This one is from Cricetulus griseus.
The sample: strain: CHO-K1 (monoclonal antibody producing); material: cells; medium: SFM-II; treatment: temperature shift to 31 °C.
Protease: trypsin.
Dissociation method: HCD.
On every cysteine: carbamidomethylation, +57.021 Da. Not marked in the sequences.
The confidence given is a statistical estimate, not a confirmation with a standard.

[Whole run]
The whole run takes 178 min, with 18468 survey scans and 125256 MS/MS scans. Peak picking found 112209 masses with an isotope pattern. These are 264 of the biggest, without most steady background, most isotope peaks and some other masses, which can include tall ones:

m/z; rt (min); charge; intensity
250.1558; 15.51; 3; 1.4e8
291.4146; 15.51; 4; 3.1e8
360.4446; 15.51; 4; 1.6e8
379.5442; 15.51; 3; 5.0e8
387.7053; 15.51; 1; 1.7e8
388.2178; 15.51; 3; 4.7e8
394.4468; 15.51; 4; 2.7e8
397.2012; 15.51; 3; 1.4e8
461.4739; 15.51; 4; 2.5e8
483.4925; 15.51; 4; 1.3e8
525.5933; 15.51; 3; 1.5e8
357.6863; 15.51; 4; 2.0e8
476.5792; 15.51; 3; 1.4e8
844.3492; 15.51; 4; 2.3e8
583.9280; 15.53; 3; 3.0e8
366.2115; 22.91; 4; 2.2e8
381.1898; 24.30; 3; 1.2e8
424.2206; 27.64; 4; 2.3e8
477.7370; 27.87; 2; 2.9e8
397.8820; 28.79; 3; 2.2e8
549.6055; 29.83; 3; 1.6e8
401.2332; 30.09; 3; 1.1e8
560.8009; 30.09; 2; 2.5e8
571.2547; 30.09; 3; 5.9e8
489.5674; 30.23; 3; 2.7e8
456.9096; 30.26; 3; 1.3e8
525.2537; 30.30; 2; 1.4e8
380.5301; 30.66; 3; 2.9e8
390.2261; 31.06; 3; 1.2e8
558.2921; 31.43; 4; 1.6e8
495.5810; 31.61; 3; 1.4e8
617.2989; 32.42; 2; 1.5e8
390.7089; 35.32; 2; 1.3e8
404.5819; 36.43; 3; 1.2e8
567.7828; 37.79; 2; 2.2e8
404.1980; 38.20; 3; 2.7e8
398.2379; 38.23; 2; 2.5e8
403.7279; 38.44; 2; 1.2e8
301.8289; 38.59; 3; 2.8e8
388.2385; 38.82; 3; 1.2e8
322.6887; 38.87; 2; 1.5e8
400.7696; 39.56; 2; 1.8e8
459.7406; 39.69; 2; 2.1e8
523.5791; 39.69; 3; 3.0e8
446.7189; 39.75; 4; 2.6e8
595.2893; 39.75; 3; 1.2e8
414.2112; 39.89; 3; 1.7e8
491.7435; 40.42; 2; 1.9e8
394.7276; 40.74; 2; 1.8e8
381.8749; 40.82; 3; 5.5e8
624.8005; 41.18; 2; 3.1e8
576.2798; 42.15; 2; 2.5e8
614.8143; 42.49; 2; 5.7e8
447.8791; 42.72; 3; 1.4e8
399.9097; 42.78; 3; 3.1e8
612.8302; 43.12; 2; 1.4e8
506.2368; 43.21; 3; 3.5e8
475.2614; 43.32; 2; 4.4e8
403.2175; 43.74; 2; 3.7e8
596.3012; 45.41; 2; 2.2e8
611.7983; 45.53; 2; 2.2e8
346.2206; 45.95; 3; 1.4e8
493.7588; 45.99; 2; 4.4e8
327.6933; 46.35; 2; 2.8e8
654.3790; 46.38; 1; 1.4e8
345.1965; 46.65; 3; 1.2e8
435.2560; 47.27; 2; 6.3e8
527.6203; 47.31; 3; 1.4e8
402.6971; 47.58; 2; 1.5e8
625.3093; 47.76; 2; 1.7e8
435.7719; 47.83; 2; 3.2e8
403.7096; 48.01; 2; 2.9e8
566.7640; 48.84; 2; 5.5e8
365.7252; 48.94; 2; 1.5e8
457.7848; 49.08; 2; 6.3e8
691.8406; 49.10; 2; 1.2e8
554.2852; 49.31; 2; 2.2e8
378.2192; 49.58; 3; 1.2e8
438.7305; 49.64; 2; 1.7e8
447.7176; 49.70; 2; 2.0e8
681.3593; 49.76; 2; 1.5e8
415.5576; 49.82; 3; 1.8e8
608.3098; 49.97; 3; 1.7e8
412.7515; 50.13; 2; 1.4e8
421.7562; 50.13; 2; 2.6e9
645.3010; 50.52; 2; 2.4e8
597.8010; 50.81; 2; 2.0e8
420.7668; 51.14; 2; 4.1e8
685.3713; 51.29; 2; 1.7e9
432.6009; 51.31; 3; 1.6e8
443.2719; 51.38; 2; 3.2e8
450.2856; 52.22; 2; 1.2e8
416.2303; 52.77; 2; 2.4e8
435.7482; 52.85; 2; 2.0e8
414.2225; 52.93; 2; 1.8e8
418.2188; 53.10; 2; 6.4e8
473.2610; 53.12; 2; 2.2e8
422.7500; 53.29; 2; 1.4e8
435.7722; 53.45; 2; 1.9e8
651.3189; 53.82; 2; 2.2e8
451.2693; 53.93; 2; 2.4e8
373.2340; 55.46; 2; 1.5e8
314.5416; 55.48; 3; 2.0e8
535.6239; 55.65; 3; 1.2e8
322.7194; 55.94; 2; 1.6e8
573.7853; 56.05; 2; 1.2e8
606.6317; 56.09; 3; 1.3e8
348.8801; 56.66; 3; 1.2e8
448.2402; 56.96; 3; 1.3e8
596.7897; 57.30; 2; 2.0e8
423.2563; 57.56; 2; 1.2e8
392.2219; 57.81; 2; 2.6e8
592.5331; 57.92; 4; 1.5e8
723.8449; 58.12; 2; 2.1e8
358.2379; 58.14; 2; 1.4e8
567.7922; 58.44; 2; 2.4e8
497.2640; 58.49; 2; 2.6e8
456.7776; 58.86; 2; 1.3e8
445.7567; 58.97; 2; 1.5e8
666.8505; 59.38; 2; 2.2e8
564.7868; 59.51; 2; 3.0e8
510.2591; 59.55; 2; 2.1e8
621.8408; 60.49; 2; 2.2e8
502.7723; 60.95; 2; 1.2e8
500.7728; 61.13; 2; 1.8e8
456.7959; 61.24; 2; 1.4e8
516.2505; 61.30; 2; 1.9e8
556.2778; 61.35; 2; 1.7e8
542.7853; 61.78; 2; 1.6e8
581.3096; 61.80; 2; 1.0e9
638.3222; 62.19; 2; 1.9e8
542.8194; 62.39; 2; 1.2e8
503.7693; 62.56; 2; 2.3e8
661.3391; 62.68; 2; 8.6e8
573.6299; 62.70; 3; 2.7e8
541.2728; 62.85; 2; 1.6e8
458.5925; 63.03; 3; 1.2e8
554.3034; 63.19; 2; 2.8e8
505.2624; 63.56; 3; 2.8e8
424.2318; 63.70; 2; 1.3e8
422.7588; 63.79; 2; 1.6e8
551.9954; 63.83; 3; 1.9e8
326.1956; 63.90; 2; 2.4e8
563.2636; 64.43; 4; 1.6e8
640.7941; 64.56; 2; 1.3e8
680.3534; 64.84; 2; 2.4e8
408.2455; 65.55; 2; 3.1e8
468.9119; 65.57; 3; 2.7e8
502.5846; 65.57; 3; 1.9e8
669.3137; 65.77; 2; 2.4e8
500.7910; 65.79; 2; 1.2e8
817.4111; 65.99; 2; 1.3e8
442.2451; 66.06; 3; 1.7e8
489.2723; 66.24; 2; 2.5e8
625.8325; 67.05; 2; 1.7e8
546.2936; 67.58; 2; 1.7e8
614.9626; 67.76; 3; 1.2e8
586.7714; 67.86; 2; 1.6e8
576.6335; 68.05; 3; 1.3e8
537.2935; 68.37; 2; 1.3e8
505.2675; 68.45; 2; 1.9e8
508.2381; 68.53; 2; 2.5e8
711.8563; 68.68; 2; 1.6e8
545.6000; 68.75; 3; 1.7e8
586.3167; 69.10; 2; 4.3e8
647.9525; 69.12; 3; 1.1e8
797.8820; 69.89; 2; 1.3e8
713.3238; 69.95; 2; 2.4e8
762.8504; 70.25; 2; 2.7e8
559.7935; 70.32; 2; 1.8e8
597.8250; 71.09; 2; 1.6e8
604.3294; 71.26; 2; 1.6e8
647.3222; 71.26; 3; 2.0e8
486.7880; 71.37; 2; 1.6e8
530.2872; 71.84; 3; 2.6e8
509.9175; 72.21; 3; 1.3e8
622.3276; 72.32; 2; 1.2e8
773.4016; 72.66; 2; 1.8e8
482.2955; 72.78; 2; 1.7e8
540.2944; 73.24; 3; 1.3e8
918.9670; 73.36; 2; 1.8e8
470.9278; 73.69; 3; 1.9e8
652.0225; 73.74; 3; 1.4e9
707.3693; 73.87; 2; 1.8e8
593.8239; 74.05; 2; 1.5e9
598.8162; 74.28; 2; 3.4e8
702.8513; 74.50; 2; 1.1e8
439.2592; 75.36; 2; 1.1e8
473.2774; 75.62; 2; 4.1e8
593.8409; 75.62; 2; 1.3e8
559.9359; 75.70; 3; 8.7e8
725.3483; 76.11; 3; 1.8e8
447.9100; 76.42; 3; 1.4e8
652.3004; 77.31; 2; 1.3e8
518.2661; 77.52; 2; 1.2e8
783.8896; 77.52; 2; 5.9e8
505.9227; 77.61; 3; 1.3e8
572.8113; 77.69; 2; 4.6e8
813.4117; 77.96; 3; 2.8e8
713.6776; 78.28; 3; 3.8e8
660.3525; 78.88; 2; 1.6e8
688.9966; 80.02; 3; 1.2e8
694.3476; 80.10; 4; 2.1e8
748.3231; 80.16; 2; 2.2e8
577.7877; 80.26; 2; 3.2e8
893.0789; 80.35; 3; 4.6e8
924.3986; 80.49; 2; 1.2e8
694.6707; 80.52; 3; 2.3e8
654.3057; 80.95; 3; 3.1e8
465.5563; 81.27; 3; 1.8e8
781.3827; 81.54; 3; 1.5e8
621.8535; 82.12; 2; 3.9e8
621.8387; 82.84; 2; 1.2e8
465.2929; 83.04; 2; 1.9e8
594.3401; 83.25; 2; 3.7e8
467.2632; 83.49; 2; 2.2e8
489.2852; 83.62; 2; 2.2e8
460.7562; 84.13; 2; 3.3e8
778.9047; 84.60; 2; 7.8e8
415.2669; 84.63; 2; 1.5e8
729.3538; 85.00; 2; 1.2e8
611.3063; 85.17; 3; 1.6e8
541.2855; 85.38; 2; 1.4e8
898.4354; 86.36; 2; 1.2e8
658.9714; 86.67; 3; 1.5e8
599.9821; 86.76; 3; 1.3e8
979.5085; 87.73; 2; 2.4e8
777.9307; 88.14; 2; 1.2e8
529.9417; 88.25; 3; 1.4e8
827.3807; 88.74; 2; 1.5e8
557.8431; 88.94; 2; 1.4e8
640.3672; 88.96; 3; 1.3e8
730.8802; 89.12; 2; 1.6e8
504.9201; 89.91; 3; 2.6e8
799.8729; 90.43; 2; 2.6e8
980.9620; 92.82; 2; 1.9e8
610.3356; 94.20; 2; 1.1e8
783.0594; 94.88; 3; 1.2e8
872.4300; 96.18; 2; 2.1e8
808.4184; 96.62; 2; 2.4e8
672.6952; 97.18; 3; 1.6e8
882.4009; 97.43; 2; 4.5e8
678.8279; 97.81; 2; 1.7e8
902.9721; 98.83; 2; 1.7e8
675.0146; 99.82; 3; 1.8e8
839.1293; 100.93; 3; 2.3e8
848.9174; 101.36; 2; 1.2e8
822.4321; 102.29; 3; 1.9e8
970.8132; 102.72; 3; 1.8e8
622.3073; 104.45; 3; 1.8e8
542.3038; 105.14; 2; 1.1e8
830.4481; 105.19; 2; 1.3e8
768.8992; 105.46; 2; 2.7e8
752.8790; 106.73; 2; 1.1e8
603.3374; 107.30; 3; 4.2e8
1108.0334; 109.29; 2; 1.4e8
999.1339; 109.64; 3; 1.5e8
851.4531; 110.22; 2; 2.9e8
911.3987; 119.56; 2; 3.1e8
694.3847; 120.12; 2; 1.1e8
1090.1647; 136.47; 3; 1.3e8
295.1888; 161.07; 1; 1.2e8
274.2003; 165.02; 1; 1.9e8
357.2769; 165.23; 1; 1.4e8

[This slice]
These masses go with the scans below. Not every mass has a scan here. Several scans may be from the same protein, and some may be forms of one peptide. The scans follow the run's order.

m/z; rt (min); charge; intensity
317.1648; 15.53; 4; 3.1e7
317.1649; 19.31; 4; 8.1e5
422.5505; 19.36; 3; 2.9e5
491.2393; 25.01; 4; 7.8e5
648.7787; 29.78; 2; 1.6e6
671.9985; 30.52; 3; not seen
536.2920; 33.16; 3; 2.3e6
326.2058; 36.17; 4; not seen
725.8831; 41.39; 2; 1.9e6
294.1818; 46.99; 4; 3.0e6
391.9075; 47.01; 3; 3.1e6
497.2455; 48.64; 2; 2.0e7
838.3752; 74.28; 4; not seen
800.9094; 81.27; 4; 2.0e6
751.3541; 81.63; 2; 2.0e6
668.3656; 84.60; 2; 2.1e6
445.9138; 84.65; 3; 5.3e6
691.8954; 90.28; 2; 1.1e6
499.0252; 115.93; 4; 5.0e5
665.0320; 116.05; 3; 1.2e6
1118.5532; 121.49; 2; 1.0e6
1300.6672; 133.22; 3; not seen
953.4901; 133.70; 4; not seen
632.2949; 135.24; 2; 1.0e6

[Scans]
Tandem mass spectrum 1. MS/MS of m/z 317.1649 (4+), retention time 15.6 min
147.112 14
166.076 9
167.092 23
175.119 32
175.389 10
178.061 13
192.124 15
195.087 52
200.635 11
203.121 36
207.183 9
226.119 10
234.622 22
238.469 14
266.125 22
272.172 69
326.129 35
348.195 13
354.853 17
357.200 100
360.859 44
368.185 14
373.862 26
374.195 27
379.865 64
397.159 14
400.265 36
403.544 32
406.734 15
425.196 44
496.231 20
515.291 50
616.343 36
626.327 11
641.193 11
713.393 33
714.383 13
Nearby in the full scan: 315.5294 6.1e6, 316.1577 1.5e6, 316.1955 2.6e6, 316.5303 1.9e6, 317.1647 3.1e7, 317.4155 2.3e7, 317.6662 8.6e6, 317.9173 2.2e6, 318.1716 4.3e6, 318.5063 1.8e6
ID: GAGHMVPTDKPR
Confidence: confident
Source protein: Carboxypeptidase (Ctsa, A0A8C2MCT4)
Fragment annotation:
| m/z | ion |
|---|---|
| 167.092 | internal-GH-CO |
| 175.119 | y_1 |
| 192.124 | y_3-NH3^2 |
| 195.087 | internal-GH |
| 200.635 | y_3^2 |
| 238.469 | y_6^3 |
| 266.125 | internal-AGH |
| 272.172 | y_2 |
| 326.129 | internal-GHM |
| 348.195 | y_6-H2O^2 |
| 357.200 | y_6^2 |
| 360.859 | y_9^3 |
| 379.865 | y_10^3 |
| 400.265 | y_3 |
| 403.544 | y_11^3 |
| 406.734 | y_7^2 |
| 425.196 | internal-GHMV |
| 515.291 | y_4 |
| 616.343 | y_5 |
| 713.393 | y_6 |

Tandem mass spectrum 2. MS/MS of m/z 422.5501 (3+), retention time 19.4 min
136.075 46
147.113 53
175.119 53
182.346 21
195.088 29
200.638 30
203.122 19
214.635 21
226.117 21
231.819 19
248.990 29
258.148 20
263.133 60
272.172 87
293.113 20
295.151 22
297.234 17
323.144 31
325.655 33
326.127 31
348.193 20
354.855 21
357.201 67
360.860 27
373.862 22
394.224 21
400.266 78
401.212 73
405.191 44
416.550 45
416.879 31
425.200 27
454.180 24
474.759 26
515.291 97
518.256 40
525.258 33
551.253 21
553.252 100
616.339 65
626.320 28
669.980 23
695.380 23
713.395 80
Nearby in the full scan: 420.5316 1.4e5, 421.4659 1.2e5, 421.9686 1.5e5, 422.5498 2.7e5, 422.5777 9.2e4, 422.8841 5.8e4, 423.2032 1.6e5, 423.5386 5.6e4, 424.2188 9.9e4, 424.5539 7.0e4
Same neutral mass as scan 1, at another charge, but 4 min later. Recurring here: scan 1's y_2, y_3, y_3^2, y_4, y_5, y_6, y_6^2 and y_9^3.
ID: GAGHMVPTDKPR
Confidence: confident
Source protein: Carboxypeptidase (Ctsa, A0A8C2MCT4)
Fragment annotation:
| m/z | ion |
|---|---|
| 175.119 | y_1 |
| 195.088 | internal-GH |
| 200.638 | y_3^2 |
| 258.148 | y_4^2 |
| 272.172 | y_2 |
| 295.151 | a_4 |
| 323.144 | b_4 |
| 325.655 | b_7^2 |
| 326.127 | internal-GHM |
| 348.193 | y_6-H2O^2 |
| 357.201 | y_6^2 |
| 360.860 | y_9^3 |
| 400.266 | y_3 |
| 416.550 | precursor-H2O^3 |
| 416.879 | precursor-NH3^3 |
| 454.180 | b_5 |
| 515.291 | y_4 |
| 525.258 | a_6 |
| 553.252 | b_6 |
| 616.339 | y_5 |
| 695.380 | y_6-H2O |
| 713.395 | y_6 |

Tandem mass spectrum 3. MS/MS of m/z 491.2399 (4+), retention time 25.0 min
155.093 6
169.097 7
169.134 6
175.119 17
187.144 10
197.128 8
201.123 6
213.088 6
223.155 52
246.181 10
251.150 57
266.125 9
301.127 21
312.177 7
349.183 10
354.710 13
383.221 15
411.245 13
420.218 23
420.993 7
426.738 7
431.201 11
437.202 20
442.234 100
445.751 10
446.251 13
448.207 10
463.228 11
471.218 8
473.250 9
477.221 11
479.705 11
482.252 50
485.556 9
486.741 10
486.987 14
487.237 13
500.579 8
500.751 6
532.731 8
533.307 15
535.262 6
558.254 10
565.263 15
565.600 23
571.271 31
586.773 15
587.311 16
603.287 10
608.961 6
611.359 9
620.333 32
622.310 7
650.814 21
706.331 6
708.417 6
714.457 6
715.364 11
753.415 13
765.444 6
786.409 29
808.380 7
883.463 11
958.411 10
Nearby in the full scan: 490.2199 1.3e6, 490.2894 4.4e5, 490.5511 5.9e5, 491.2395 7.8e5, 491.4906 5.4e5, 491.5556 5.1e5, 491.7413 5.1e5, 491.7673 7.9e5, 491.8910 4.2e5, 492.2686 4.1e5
ID: HLPDAQGKDNEHSLASSR
Confidence: confident
Source protein: Zinc finger protein 830 (Znf830, A0A8C2LH16)
Fragment annotation:
| m/z | ion |
|---|---|
| 175.119 | y_1 |
| 223.155 | a_2 |
| 251.150 | b_2 |
| 349.183 | y_3 |
| 420.218 | y_4 |
| 448.207 | b_12^3 |
| 463.228 | b_4 |
| 477.221 | b_13^3 |
| 486.741 | precursor-H2O^4 |
| 486.987 | precursor-NH3^4 |
| 487.237 | precursor-NH3^4 isotope |
| 500.579 | y_14^3 |
| 500.751 | y_9^2 |
| 533.307 | y_5 |
| 558.254 | y_10^2 |
| 571.271 | y_16^3 |
| 603.287 | b_11^2 |
| 608.961 | y_17^3 |
| 620.333 | y_6 |
| 622.310 | y_11^2 |
| 650.814 | y_12^2 |
| 706.331 | b_13-H2O^2 |

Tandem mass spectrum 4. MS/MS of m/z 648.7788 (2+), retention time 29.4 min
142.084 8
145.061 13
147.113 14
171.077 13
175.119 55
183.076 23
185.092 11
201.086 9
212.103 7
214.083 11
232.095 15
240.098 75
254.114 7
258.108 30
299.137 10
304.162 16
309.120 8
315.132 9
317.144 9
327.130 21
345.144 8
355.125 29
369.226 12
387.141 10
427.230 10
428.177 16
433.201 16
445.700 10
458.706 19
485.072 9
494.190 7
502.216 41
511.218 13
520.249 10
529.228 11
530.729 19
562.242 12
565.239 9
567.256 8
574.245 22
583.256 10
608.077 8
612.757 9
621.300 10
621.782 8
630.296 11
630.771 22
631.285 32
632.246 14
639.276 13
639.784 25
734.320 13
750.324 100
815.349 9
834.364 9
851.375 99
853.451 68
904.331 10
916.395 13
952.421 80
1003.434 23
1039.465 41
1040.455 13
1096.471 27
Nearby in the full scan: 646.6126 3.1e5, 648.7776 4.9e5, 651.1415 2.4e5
ID: [+42.0106]-ASGSTTTSEEER
Confidence: confident
Source protein: cAMP-dependent protein kinase type I-alpha regulatory subunit (Prkar1a, G3H853)
Fragment annotation:
| m/z | ion |
|---|---|
| 145.061 | internal-SG |
| 175.119 | y_1 |
| 183.076 | b_2-H2O |
| 201.086 | b_2 |
| 214.083 | internal-SGS-H2O |
| 232.095 | internal-SGS |
| 240.098 | b_3-H2O |
| 258.108 | b_3 |
| 304.162 | y_2 |
| 317.144 | a_4 |
| 327.130 | b_4-H2O |
| 345.144 | b_4 |
| 428.177 | b_5-H2O |
| 433.201 | y_3 |
| 511.218 | y_9-H2O^2 |
| 529.228 | b_6-H2O |
| 562.242 | y_4 |
| 583.256 | y_11-H2O^2 |
| 632.246 | y_5-NH3 |
| 639.784 | precursor-H2O^2 |
| 750.324 | y_6 |
| 834.364 | y_7-NH3 |
| 851.375 | y_7 |
| 952.421 | y_8 |
| 1039.465 | y_9 |
| 1096.471 | y_10 |

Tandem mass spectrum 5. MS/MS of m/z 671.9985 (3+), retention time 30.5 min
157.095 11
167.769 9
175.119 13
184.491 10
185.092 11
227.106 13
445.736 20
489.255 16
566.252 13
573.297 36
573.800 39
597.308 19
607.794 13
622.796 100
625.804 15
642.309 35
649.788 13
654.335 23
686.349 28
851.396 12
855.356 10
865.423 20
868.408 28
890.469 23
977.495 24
ID: SPVTQEPEPASGGGGSSGVGKK as its M+1 isotope
Confidence: probable
Source protein: Pogo transposable element with ZNF domain (Pogz, G3H306)
Fragment annotation:
| m/z | ion |
|---|---|
| 157.095 | a_2 |
| 185.092 | b_2 |
| 445.736 | y_11^2 |
| 489.255 | y_12^2 |
| 573.297 | y_14^2 |
| 573.800 | y_14^2 isotope |
| 642.309 | b_6 |
| 686.349 | y_16^2 |
| 865.423 | y_19^2 |
| 868.408 | b_8 |
| 890.469 | y_11 |
| 977.495 | y_12 |

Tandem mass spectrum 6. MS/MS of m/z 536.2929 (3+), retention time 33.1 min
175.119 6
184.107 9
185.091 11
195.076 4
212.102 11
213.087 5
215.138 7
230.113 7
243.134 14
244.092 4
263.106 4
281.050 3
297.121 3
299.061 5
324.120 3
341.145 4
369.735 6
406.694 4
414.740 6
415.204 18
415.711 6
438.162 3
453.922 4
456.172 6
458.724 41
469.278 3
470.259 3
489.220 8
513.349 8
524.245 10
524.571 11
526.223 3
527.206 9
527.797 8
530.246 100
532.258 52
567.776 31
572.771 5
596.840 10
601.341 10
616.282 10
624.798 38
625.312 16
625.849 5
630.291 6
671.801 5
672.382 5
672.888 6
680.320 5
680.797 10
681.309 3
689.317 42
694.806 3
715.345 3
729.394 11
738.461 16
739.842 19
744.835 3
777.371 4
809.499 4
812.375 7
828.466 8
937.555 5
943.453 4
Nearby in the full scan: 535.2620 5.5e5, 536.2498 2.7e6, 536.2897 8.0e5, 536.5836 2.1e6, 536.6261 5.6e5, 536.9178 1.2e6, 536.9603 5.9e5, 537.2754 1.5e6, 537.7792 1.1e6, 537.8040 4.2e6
ID: GATQGPSAGAAPQPIKR
Confidence: probable
Source protein: Zinc finger protein 830 (Znf830, A0A8C2LH16)
Fragment annotation:
| m/z | ion |
|---|---|
| 175.119 | y_1 |
| 212.102 | b_3-H2O |
| 230.113 | b_3 |
| 341.145 | b_4-NH3 |
| 369.735 | y_6^2 |
| 469.278 | y_9^2 |
| 513.349 | y_4 |
| 596.840 | y_12^2 |
| 738.461 | y_6 |
| 809.499 | y_7 |
| 937.555 | y_9 |

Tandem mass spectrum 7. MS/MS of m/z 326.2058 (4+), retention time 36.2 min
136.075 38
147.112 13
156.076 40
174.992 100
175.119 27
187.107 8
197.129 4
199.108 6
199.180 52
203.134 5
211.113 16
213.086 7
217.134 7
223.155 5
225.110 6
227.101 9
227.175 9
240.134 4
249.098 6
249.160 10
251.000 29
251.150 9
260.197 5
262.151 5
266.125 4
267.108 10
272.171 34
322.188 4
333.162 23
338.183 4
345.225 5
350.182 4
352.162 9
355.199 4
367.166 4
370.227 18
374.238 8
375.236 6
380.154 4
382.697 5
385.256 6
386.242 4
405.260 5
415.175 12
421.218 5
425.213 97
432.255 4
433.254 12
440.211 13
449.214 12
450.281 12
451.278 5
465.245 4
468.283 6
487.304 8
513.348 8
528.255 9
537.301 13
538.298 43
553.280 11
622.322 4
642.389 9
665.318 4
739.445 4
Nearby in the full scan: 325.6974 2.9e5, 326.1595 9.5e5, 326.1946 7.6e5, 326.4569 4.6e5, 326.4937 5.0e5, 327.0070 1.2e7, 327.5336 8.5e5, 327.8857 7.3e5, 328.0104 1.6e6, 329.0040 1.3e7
ID: KALHIPEKLPR
Confidence: confident
Source protein: Carboxypeptidase (Ctsa, A0A8C2MCT4)
Fragment annotation:
| m/z | ion |
|---|---|
| 175.119 | y_1 |
| 217.134 | b_4-NH3^2 |
| 272.171 | y_2 |
| 370.227 | y_6^2 |
| 385.256 | y_3 |
| 433.254 | b_4-NH3 |
| 450.281 | b_4 |
| 513.348 | y_4 |
| 642.389 | y_5 |
| 739.445 | y_6 |

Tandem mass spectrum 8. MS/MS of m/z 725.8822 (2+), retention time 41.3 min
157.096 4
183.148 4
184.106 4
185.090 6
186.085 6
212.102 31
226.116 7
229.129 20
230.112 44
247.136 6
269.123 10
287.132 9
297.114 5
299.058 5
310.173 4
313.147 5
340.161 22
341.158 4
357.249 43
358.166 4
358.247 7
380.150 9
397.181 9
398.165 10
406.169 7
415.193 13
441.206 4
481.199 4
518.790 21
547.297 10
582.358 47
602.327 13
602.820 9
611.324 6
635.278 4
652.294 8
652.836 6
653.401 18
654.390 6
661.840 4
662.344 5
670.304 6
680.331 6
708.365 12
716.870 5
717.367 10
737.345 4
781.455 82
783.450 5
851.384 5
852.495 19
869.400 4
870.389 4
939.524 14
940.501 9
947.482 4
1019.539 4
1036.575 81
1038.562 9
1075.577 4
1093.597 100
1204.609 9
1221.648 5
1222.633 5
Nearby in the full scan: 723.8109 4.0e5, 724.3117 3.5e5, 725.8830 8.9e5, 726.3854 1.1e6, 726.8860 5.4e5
Relative to scan 6, the neutral mass is about 156.11 Da lighter. Shared peaks include scan 6's b_3. Shifted by that mass, divided by the ion's charge: that scan's y_4 to 357.249 (y_3 here), y_6 to 582.358 (y_5 here), y_7 to 653.401 (y_6 here), y_9 to 781.455 (y_8 here), y_12^2 to 518.790 (y_11^2 here).
ID: GATQGPSAGAAPQPIK
Confidence: confident
Source protein: Zinc finger protein 830 (Znf830, A0A8C2LH16)
Fragment annotation:
| m/z | ion |
|---|---|
| 157.096 | internal-PS-CO |
| 185.090 | internal-PS |
| 186.085 | internal-QG |
| 212.102 | b_3-H2O |
| 226.116 | internal-PQ |
| 230.112 | b_3 |
| 269.123 | internal-TQG-H2O |
| 287.132 | internal-TQG |
| 313.147 | internal-GPSA |
| 340.161 | b_4-H2O |
| 357.249 | y_3 |
| 358.166 | b_4 |
| 397.181 | b_5-H2O |
| 398.165 | b_5-NH3 |
| 415.193 | b_5 |
| 518.790 | y_11^2 |
| 547.297 | y_12^2 |
| 582.358 | y_5 |
| 602.327 | y_13-H2O^2 |
| 602.820 | y_13-NH3^2 |
| 611.324 | y_13^2 |
| 652.294 | b_8-H2O |
| 652.836 | y_14-H2O^2 |
| 653.401 | y_6 |
| 661.840 | y_14^2 |
| 662.344 | y_14^2 isotope |
| 670.304 | b_8 |
| 716.870 | precursor-H2O^2 |
| 717.367 | precursor-NH3^2 |
| 781.455 | y_8 |
| 851.384 | b_11-H2O |
| 852.495 | y_9 |
| 869.400 | b_11 |
| 939.524 | y_10 |
| 1019.539 | y_11-NH3 |
| 1036.575 | y_11 |
| 1075.577 | y_12-H2O |
| 1093.597 | y_12 |
| 1204.609 | y_13-NH3 |
| 1221.648 | y_13 |

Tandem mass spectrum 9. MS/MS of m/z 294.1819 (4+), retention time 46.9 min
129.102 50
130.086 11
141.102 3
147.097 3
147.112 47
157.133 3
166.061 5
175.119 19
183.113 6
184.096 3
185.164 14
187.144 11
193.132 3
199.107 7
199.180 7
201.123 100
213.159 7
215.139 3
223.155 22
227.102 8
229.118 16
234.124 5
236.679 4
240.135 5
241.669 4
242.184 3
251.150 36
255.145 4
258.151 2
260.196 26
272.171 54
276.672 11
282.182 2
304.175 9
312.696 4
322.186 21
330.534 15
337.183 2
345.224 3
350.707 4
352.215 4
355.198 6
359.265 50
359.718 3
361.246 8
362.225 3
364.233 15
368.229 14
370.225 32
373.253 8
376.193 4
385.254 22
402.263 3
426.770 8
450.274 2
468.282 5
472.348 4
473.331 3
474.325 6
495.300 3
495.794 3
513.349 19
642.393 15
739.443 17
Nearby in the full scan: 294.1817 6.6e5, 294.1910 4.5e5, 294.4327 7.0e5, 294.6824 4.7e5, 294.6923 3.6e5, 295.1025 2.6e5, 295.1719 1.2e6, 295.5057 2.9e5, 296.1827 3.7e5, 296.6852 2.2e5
Compared with scan 7, this peptide measures about 128.10 Da lighter. Recurring here: scan 7's y_1, y_2, y_3, y_4, y_5, y_6 and y_6^2. Moved by the same mass: that scan's b_4 to 322.186 (b_3 here).
ID: ALHIPEKLPR
Confidence: confident
Source protein: Carboxypeptidase (Ctsa, A0A8C2MCT4)
Fragment annotation:
| m/z | ion |
|---|---|
| 157.133 | a_2 |
| 175.119 | y_1 |
| 193.132 | y_3^2 |
| 255.145 | y_2-NH3 |
| 272.171 | y_2 |
| 304.175 | b_3-H2O |
| 312.696 | y_5-H2O^2 |
| 322.186 | b_3 |
| 330.534 | y_8^3 |
| 337.183 | internal-PEK-H2O |
| 355.198 | internal-PEK |
| 364.233 | internal-LHI |
| 368.229 | y_9^3 |
| 370.225 | y_6^2 |
| 385.254 | y_3 |
| 426.770 | y_7^2 |
| 468.282 | internal-IPEK |
| 495.300 | y_8^2 |
| 513.349 | y_4 |
| 642.393 | y_5 |
| 739.443 | y_6 |

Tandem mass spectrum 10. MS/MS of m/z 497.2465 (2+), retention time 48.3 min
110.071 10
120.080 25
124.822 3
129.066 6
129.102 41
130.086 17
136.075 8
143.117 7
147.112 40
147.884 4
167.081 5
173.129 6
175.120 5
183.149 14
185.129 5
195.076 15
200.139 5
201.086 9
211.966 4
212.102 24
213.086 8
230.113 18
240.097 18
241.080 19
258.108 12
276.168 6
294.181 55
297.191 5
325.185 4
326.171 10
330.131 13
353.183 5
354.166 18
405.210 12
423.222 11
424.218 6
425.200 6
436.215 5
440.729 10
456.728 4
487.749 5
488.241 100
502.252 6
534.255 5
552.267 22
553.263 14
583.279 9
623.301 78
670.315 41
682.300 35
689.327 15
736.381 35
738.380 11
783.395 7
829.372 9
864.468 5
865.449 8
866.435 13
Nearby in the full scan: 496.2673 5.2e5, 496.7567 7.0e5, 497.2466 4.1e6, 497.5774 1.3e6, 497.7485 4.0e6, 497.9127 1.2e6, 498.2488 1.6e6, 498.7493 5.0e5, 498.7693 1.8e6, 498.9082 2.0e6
ID: QEIAEEFK
Confidence: confident
Source protein: Annexin (H671_1g1311, A0A061IML2)
Fragment annotation:
| m/z | ion |
|---|---|
| 120.080 | F immonium |
| 129.102 | y_1-H2O |
| 130.086 | y_1-NH3 |
| 147.112 | y_1 |
| 185.129 | internal-IA |
| 201.086 | internal-AE |
| 230.113 | a_2 |
| 240.097 | b_2-H2O |
| 241.080 | b_2-NH3 |
| 258.108 | b_2 |
| 276.168 | y_2-H2O |
| 294.181 | y_2 |
| 330.131 | internal-AEE |
| 353.183 | b_3-H2O |
| 354.166 | b_3-NH3 |
| 405.210 | y_3-H2O |
| 423.222 | y_3 |
| 424.218 | b_4-H2O |
| 425.200 | b_4-NH3 |
| 488.241 | precursor-H2O^2 |
| 534.255 | y_4-H2O |
| 552.267 | y_4 |
| 553.263 | b_5-H2O |
| 623.301 | y_5 |
| 682.300 | b_6-H2O |
| 736.381 | y_6 |
| 829.372 | b_7-H2O |
Further peaks fit a co-eluting peptide: GGPISFSSSR [z=2] - y_1 175.120, b_3 212.102, b_4 325.185, y_4 436.215, y_5 583.279, y_6 670.315, y_7 783.395

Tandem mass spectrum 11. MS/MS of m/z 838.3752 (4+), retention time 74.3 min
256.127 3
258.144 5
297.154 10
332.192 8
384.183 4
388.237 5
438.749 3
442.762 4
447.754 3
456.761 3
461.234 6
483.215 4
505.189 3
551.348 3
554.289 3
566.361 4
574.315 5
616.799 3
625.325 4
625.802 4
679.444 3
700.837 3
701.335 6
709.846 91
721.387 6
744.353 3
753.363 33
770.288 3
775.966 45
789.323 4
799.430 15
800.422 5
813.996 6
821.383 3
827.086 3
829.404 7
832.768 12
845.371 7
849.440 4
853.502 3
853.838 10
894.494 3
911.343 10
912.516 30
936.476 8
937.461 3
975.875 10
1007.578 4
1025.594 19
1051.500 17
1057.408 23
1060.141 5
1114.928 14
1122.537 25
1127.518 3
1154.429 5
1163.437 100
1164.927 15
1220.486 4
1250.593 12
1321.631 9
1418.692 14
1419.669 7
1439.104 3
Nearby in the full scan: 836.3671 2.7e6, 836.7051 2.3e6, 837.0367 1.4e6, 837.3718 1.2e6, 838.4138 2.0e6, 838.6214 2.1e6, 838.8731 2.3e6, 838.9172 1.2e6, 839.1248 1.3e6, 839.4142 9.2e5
ID: ATSSKPGLGLLPDYEDEEEEEEEEGGGDGRR
Confidence: probable
Source protein: Zinc finger protein 830 (Znf830, A0A8C2LH16)
Fragment annotation:
| m/z | ion |
|---|---|
| 388.237 | y_3 |
| 447.754 | b_10-H2O^2 |
| 456.761 | b_10^2 |
| 505.189 | internal-PDYE |
| 554.289 | b_6-H2O |
| 775.966 | y_20^3 |
| 789.323 | y_14^2 |
| 799.430 | b_9 |
| 853.838 | y_15^2 |
| 894.494 | b_10-H2O |
| 911.343 | y_16^2 |
| 912.516 | b_10 |
| 975.875 | y_17^2 |
| 1007.578 | b_11-H2O |
| 1025.594 | b_11 |
| 1057.408 | y_18^2 |
| 1060.141 | y_29^3 |
| 1114.928 | y_19^2 |
| 1154.429 | y_20-H2O^2 |
| 1163.437 | y_20^2 |
Further peaks fit a co-eluting peptide: GLSPAQADSQFLENAK [z=2] - b_3 258.144, y_3 332.192, y_4 461.234, y_5 574.315, y_6 721.387, y_8 936.476, y_9 1051.500, y_10 1122.537, y_11 1250.593, y_12 1321.631, y_13 1418.692

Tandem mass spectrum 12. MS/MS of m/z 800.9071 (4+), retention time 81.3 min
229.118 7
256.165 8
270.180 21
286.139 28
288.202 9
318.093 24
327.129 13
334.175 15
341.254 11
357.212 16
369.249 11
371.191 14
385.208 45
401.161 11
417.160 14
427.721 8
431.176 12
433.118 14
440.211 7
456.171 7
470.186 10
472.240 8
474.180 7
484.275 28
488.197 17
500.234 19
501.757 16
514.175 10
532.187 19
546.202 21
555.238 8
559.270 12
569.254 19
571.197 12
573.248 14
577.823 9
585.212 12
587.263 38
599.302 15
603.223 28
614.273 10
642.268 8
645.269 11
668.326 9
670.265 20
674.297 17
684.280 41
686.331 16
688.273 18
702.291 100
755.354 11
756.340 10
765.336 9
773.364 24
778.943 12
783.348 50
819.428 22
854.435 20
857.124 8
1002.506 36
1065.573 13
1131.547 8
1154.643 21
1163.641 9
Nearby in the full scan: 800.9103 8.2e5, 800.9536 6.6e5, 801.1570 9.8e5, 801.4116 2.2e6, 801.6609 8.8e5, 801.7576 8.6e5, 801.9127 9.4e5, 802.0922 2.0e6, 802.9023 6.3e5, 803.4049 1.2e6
ID: ETTSNVLPNDPFNTNPPKAPLVPHSGSIEK
Confidence: possible
Source protein: Zinc finger protein 830 (Znf830, A0A8C2LH16), if the peptide is right
Fragment annotation:
| m/z | ion |
|---|---|
| 427.721 | y_8^2 |
| 614.273 | b_6-H2O |
| 778.943 | y_15^2 |
| 819.428 | y_23^3 |
| 854.435 | y_8 |
| 857.124 | y_24^3 |
| 1065.573 | y_20^2 |
| 1163.641 | y_11 |

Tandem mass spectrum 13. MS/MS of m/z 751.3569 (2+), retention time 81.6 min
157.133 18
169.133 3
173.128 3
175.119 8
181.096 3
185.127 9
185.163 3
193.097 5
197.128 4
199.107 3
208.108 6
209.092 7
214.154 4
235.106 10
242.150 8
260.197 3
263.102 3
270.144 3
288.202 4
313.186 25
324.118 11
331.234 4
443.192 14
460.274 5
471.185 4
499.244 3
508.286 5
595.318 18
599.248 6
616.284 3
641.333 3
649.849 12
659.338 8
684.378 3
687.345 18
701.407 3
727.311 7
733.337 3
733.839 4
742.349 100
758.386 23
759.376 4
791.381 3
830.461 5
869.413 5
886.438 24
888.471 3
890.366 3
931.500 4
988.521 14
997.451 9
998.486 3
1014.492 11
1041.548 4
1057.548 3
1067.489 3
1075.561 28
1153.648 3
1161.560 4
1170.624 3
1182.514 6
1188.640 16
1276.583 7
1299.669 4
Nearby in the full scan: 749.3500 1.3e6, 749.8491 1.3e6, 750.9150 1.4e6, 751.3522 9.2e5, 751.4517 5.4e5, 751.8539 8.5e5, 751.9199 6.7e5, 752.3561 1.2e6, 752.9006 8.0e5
ID: QPDFQQYSGYLR
Confidence: confident
Source protein: Carboxypeptidase (Ctsa, A0A8C2MCT4)
Fragment annotation:
| m/z | ion |
|---|---|
| 175.119 | y_1 |
| 208.108 | b_2-H2O |
| 209.092 | b_2-NH3 |
| 235.106 | internal-DF-CO |
| 263.102 | internal-DF |
| 288.202 | y_2 |
| 324.118 | b_3-NH3 |
| 471.185 | b_4-NH3 |
| 499.244 | y_8-NH3^2 |
| 508.286 | y_4 |
| 595.318 | y_5 |
| 599.248 | b_5-NH3 |
| 616.284 | b_5 |
| 727.311 | b_6-NH3 |
| 742.349 | precursor-H2O^2 |
| 758.386 | y_6 |
| 869.413 | y_7-NH3 |
| 886.438 | y_7 |
| 890.366 | b_7-NH3 |
| 1014.492 | y_8 |
| 1161.560 | y_9 |
| 1276.583 | y_10 |
Further peaks fit a co-eluting peptide: AIQLSGTEQLEALK [z=2] - b_2 185.127, y_2 260.197, b_3 313.186, y_3 331.234, y_4 460.274, y_7 830.461, y_8 931.500, y_9 988.521, b_10 1041.548, y_10 1075.561, y_11 1188.640

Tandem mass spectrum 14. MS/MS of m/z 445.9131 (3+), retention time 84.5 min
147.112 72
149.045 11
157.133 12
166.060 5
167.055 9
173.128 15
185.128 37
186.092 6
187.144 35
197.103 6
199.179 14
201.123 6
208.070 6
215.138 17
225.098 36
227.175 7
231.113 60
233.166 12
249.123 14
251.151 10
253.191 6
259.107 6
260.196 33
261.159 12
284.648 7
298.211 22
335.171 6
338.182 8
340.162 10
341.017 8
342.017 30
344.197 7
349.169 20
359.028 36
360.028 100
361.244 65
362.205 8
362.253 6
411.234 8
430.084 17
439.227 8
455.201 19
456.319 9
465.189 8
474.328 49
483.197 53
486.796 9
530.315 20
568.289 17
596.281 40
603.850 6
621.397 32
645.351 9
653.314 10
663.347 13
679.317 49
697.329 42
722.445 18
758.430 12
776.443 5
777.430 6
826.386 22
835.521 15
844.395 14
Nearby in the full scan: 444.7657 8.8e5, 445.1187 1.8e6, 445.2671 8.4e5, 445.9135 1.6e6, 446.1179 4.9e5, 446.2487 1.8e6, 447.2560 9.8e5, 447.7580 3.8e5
ID: EFSHITFLTIK
Confidence: confident
Source protein: Carboxypeptidase (Ctsa, A0A8C2MCT4)
Fragment annotation:
| m/z | ion |
|---|---|
| 147.112 | y_1 |
| 187.144 | internal-IT-CO |
| 197.103 | internal-SH-CO |
| 215.138 | internal-IT |
| 225.098 | internal-SH |
| 233.166 | internal-FL-CO |
| 249.123 | a_2 |
| 251.151 | internal-HI |
| 259.107 | b_2-H2O |
| 260.196 | y_2 |
| 261.159 | internal-FL |
| 338.182 | internal-SHI |
| 344.197 | internal-ITF-H2O |
| 349.169 | b_6-H2O^2 |
| 361.244 | y_3 |
| 362.205 | internal-ITF |
| 439.227 | internal-SHIT |
| 456.319 | y_4-H2O |
| 474.328 | y_4 |
| 483.197 | b_4-H2O |
| 486.796 | y_8^2 |
| 530.315 | y_9^2 |
| 596.281 | b_5-H2O |
| 603.850 | y_10^2 |
| 621.397 | y_5 |
| 697.329 | b_6-H2O |
| 722.445 | y_6 |
| 835.521 | y_7 |
| 844.395 | b_7-H2O |

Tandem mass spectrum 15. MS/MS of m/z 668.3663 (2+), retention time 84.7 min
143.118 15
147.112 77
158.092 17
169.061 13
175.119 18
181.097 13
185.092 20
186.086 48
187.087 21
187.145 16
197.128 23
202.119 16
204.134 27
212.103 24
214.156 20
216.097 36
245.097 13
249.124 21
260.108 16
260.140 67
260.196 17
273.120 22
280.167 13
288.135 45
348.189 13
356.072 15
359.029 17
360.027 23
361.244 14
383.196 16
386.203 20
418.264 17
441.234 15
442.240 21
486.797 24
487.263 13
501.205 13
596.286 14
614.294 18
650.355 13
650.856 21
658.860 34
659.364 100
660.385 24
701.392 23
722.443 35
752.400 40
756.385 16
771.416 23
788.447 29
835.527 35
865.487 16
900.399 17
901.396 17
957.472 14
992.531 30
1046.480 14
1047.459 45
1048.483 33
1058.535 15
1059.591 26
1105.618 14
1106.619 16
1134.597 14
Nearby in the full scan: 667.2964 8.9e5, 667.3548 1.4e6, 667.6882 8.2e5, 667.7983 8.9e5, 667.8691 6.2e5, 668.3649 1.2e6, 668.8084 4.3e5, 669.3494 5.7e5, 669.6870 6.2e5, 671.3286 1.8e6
The same neutral mass as scan 14, at another charge and at about the same time. Recurring here: that scan's y_1, y_2, y_3, y_6, y_7 and y_8^2.
ID: EFSHITFLTIK
Confidence: confident
Source protein: Carboxypeptidase (Ctsa, A0A8C2MCT4)
Fragment annotation:
| m/z | ion |
|---|---|
| 147.112 | y_1 |
| 249.124 | a_2 |
| 260.196 | y_2 |
| 361.244 | y_3 |
| 418.264 | y_7^2 |
| 486.797 | y_8^2 |
| 501.205 | b_4 |
| 596.286 | b_5-H2O |
| 614.294 | b_5 |
| 659.364 | precursor-H2O^2 |
| 722.443 | y_6 |
| 835.527 | y_7 |
| 957.472 | b_8-H2O |
| 1058.535 | b_9-H2O |

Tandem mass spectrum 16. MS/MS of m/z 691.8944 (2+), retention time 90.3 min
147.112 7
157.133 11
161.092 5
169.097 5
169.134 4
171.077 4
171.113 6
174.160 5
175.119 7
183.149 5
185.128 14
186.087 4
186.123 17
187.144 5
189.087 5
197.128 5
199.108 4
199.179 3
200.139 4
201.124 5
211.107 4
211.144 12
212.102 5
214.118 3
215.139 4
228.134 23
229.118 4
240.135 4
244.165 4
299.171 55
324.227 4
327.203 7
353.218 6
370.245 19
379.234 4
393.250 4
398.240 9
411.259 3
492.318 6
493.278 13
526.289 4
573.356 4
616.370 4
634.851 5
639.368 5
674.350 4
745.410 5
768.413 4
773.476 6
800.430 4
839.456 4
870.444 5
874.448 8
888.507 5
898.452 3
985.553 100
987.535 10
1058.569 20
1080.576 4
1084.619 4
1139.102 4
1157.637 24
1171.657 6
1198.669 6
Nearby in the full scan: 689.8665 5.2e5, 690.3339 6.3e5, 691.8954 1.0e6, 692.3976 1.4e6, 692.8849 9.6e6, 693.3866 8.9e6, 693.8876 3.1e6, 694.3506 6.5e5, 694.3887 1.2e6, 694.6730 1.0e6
ID: LANVPDSILLEAK
Confidence: confident
Source protein: Pogo transposable element with ZNF domain (Pogz, G3H306)
Fragment annotation:
| m/z | ion |
|---|---|
| 147.112 | y_1 |
| 157.133 | a_2 |
| 169.134 | internal-VP-CO |
| 185.128 | b_2 |
| 186.087 | internal-AN |
| 186.123 | internal-NV-CO |
| 197.128 | internal-VP |
| 200.139 | y_2-H2O |
| 201.124 | y_2-NH3 |
| 214.118 | internal-NV |
| 299.171 | b_3 |
| 370.245 | a_4 |
| 398.240 | b_4 |
| 493.278 | y_9^2 |
| 526.289 | internal-PDSIL |
| 573.356 | y_5 |
| 639.368 | internal-PDSILL |
| 773.476 | y_7 |
| 888.507 | y_8 |
| 985.553 | y_9 |
| 1084.619 | y_10 |
| 1198.669 | y_11 |
Further peaks fit a co-eluting peptide: VQVALEELQDLK [z=2] - b_2 228.134, b_3 327.203, y_6 745.410, y_7 874.448, y_8 987.535, y_9 1058.569, y_10 1157.637

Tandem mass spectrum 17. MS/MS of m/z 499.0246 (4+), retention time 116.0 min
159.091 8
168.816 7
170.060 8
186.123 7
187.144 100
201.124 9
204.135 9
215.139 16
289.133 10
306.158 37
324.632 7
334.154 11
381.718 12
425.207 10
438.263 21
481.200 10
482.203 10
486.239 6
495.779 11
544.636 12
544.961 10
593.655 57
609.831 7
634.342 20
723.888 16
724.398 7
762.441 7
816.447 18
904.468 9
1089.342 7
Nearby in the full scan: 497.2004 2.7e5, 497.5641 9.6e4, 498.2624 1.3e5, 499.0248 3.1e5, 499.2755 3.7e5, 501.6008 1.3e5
ID: TLFGKDLLDDLKSELTGK
Confidence: confident
Source protein: Annexin (H671_1g1311, A0A061IML2)
Fragment annotation:
| m/z | ion |
|---|---|
| 186.123 | y_2-H2O |
| 187.144 | a_2 |
| 201.124 | y_4-NH3^2 |
| 204.135 | y_2 |
| 215.139 | b_2 |
| 381.718 | y_7^2 |
| 438.263 | y_8^2 |
| 495.779 | y_9^2 |
| 544.636 | y_15^3 |
| 593.655 | y_16^3 |
| 609.831 | y_11^2 |
| 634.342 | y_6 |
| 723.888 | b_13^2 |
| 762.441 | y_7 |
| 816.447 | y_15^2 |

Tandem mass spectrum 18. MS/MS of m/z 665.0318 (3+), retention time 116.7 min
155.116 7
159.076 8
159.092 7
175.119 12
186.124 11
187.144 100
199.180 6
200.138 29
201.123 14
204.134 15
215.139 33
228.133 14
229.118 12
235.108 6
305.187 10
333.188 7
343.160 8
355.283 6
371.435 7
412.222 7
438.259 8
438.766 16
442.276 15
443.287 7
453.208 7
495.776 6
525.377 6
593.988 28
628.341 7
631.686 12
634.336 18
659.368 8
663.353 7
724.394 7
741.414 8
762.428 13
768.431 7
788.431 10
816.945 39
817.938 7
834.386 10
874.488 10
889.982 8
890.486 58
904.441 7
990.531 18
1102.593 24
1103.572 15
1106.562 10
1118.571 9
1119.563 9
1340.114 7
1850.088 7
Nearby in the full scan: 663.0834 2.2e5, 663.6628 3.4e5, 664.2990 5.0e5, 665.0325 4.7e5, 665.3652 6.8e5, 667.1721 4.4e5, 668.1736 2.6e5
Same neutral mass as scan 17, at another charge. Shared peaks include scan 17's b_2, y_2, y_6, y_7, y_8^2 and y_9^2.
ID: TLFGKDLLDDLKSELTGK
Confidence: probable
Source protein: Annexin (H671_1g1311, A0A061IML2)
Fragment annotation:
| m/z | ion |
|---|---|
| 186.124 | y_2-H2O |
| 187.144 | a_2 |
| 201.123 | y_4-NH3^2 |
| 204.134 | y_2 |
| 215.139 | b_2 |
| 305.187 | y_3 |
| 438.259 | y_8^2 |
| 495.776 | y_9^2 |
| 634.336 | y_6 |
| 659.368 | precursor-NH3^3 |
| 762.428 | y_7 |
| 788.431 | b_14^2 |
| 889.982 | y_16^2 |
| 990.531 | y_9 |
| 1118.571 | b_10 |

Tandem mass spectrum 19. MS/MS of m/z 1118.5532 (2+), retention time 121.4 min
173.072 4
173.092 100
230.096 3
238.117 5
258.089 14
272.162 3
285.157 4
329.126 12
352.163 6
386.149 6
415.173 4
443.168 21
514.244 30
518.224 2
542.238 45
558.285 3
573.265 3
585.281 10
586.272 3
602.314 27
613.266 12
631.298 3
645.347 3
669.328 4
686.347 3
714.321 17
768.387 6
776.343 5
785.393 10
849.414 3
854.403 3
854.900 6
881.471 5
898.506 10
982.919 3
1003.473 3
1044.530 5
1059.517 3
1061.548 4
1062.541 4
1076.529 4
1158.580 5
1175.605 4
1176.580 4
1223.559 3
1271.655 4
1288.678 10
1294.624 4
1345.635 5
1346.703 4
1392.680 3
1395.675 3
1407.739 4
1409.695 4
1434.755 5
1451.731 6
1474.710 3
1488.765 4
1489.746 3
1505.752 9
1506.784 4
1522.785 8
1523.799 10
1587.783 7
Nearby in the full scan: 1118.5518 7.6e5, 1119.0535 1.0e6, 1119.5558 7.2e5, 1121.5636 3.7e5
ID: IVSNSGLNIYNLYAPCAGGVPG
Confidence: probable
Source protein: Carboxypeptidase (Ctsa, A0A8C2MCT4)
Fragment annotation:
| m/z | ion |
|---|---|
| 173.092 | y_2 |
| 272.162 | y_3 |
| 285.157 | internal-GLN |
| 329.126 | internal-APC |
| 386.149 | internal-PCAG |
| 443.168 | internal-PCAGG |
| 542.238 | internal-PCAGGV |
| 558.285 | b_6 |
| 714.321 | y_8 |
| 768.387 | b_8-NH3 |
| 881.471 | b_9-NH3 |
| 898.506 | b_9 |
| 1044.530 | b_10-NH3 |
| 1061.548 | b_10 |
| 1158.580 | b_11-NH3 |
| 1175.605 | b_11 |
| 1271.655 | b_12-NH3 |
| 1288.678 | b_12 |
| 1434.755 | b_13-NH3 |
| 1451.731 | b_13 |
| 1505.752 | b_14-NH3 |
| 1522.785 | b_14 |
| 1523.799 | b_14 isotope |

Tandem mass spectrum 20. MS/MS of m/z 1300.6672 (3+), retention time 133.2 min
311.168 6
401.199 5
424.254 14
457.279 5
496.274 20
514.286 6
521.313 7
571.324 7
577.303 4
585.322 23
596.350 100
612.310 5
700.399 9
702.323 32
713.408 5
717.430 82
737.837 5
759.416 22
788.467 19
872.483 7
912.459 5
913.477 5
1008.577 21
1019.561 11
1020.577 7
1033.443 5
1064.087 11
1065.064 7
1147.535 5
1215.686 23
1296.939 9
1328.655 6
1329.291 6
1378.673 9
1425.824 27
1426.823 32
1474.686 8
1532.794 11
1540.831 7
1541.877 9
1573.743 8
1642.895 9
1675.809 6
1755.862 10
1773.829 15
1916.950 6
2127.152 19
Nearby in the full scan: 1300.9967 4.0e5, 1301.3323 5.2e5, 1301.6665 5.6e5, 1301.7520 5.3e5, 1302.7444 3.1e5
ID: TVPVSSNDTSSSALQEAVPLTSSTDPLPVFLYPPVQR
Confidence: probable
Source protein: Pogo transposable element with ZNF domain (Pogz, G3H306)
Fragment annotation:
| m/z | ion |
|---|---|
| 457.279 | internal-LPVF |
| 596.350 | y_5 |
| 713.408 | y_12^2 |
| 759.416 | y_6 |
| 872.483 | y_7 |
| 1019.561 | y_8 |
| 1064.087 | y_19^2 |
| 1215.686 | y_10 |
| 1328.655 | b_14-H2O |
| 1425.824 | y_12 |
| 1426.823 | y_12 isotope |
| 1474.686 | b_15 |
| 1540.831 | y_13 |
| 1755.862 | b_18-H2O |
| 1773.829 | b_18 |
| 2127.152 | y_19 |

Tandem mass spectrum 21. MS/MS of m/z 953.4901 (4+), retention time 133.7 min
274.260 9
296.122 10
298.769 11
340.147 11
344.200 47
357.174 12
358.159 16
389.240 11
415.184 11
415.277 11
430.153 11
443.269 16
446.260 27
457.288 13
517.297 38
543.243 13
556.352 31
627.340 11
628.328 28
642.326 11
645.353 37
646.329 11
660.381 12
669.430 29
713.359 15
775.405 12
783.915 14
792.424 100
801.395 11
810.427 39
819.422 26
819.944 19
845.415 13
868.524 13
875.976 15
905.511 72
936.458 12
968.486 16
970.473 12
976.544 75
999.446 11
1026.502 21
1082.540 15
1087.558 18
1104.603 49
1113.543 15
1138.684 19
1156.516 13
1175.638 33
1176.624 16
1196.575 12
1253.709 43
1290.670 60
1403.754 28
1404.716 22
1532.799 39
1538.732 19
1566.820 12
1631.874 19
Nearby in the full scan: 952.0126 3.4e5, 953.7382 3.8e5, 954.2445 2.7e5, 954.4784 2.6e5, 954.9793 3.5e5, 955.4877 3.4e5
ID: MLVVLLQANRDPDTAIDDAQVELDAQALFQAGELK
Confidence: confident
Source protein: Annexin (H671_1g1311, A0A061IML2)
Fragment annotation:
| m/z | ion |
|---|---|
| 340.147 | internal-ELD-H2O |
| 344.200 | b_3 |
| 357.174 | internal-QVE |
| 358.159 | internal-ELD |
| 389.240 | y_3 |
| 415.184 | internal-AIDD |
| 430.153 | internal-DDAQ |
| 443.269 | b_4 |
| 446.260 | y_4 |
| 517.297 | y_5 |
| 556.352 | b_5 |
| 627.340 | y_6-H2O |
| 628.328 | y_6-NH3 |
| 645.353 | y_6 |
| 669.430 | b_6 |
| 775.405 | y_7-NH3 |
| 783.915 | b_14^2 |
| 792.424 | y_7 |
| 810.427 | b_15-H2O^2 |
| 819.422 | b_15^2 |
| 868.524 | b_8 |
| 875.976 | b_16^2 |
| 905.511 | y_8 |
| 976.544 | y_9 |
| 1087.558 | y_20^2 |
| 1104.603 | y_10 |
| 1138.684 | b_10 |
| 1175.638 | y_11 |
| 1253.709 | b_11 |
| 1290.670 | y_12 |
| 1403.754 | y_13 |
| 1532.799 | y_14 |
| 1566.820 | b_14 |
| 1631.874 | y_15 |

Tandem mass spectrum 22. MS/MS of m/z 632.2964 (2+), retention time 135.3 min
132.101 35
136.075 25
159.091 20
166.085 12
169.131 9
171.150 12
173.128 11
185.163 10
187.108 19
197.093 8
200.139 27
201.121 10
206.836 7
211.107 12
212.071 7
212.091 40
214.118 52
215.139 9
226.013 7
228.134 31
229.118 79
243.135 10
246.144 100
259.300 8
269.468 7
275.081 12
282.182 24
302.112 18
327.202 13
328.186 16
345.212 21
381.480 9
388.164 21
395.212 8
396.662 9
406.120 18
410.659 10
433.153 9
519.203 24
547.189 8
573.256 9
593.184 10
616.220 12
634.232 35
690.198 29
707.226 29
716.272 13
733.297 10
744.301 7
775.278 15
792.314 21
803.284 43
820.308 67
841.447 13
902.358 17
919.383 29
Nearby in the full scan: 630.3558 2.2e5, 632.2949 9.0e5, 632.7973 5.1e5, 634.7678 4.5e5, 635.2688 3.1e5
ID: WDMCNLVVNL
Confidence: confident
Source protein: Carboxypeptidase (Ctsa, A0A8C2MCT4)
Fragment annotation:
| m/z | ion |
|---|---|
| 132.101 | y_1 |
| 159.091 | W immonium |
| 214.118 | internal-VN |
| 228.134 | y_2-H2O |
| 229.118 | y_2-NH3 |
| 246.144 | y_2 |
| 275.081 | internal-CN |
| 302.112 | b_2 |
| 327.202 | y_3-H2O |
| 328.186 | y_3-NH3 |
| 345.212 | y_3 |
| 388.164 | internal-CNL |
| 406.120 | internal-MCN |
| 433.153 | b_3 |
| 519.203 | internal-MCNL |
| 593.184 | b_4 |
| 690.198 | b_5-NH3 |
| 707.226 | b_5 |
| 792.314 | a_6 |
| 803.284 | b_6-NH3 |
| 820.308 | b_6 |
| 902.358 | b_7-NH3 |
| 919.383 | b_7 |

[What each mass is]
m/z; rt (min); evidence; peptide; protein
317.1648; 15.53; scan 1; GAGHMVPTDKPR; Ctsa
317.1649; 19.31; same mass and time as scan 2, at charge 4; GAGHMVPTDKPR; Ctsa
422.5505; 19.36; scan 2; GAGHMVPTDKPR; Ctsa
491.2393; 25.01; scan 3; HLPDAQGKDNEHSLASSR; Znf830
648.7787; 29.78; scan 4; [+42.0106]-ASGSTTTSEEER; Prkar1a
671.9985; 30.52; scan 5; SPVTQEPEPASGGGGSSGVGKK as its M+1 isotope; Pogz
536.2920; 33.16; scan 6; GATQGPSAGAAPQPIKR; Znf830
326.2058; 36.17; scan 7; KALHIPEKLPR; Ctsa
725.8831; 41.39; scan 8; GATQGPSAGAAPQPIK; Znf830
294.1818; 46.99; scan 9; ALHIPEKLPR; Ctsa
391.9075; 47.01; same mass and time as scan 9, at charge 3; ALHIPEKLPR; Ctsa
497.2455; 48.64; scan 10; QEIAEEFK; Annexin (A0A061IML2)
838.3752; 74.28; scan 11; ATSSKPGLGLLPDYEDEEEEEEEEGGGDGRR; Znf830
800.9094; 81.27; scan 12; ETTSNVLPNDPFNTNPPKAPLVPHSGSIEK (uncertain); Znf830, if the peptide is right
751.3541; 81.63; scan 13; QPDFQQYSGYLR; Ctsa
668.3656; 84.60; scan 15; EFSHITFLTIK; Ctsa
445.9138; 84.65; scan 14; EFSHITFLTIK; Ctsa
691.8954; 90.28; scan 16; LANVPDSILLEAK; Pogz
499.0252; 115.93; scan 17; TLFGKDLLDDLKSELTGK; Annexin (A0A061IML2)
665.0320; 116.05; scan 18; TLFGKDLLDDLKSELTGK; Annexin (A0A061IML2)
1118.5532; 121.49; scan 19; IVSNSGLNIYNLYAPCAGGVPG; Ctsa
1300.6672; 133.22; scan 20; TVPVSSNDTSSSALQEAVPLTSSTDPLPVFLYPPVQR; Pogz
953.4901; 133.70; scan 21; MLVVLLQANRDPDTAIDDAQVELDAQALFQAGELK; Annexin (A0A061IML2)
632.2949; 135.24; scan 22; WDMCNLVVNL; Ctsa

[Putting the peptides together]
- Scans 1, 2, 7, 9, 13, 14, 15, 19 and 22: 7 peptides of Carboxypeptidase (Ctsa, A0A8C2MCT4). These scans cover residues 57-68, 279-300, 361-381 and 456-478 of its 493 residues.
- Scans 3, 6, 8 and 11: 4 peptides of Zinc finger protein 830 (Znf830, A0A8C2LH16). These scans cover residues 87-103, 143-173 and 178-195 of its 369 residues. Scan 12 may belong here too.
- Scans 5, 16 and 20: 3 peptides of Pogo transposable element with ZNF domain (Pogz, G3H306). These scans cover residues 696-732, 947-968 and 1181-1193 of its 1411 residues.
- Scans 10, 17, 18 and 21: 3 peptides of Annexin (H671_1g1311, A0A061IML2). These scans cover residues 195-220 and 296-330 of its 465 residues.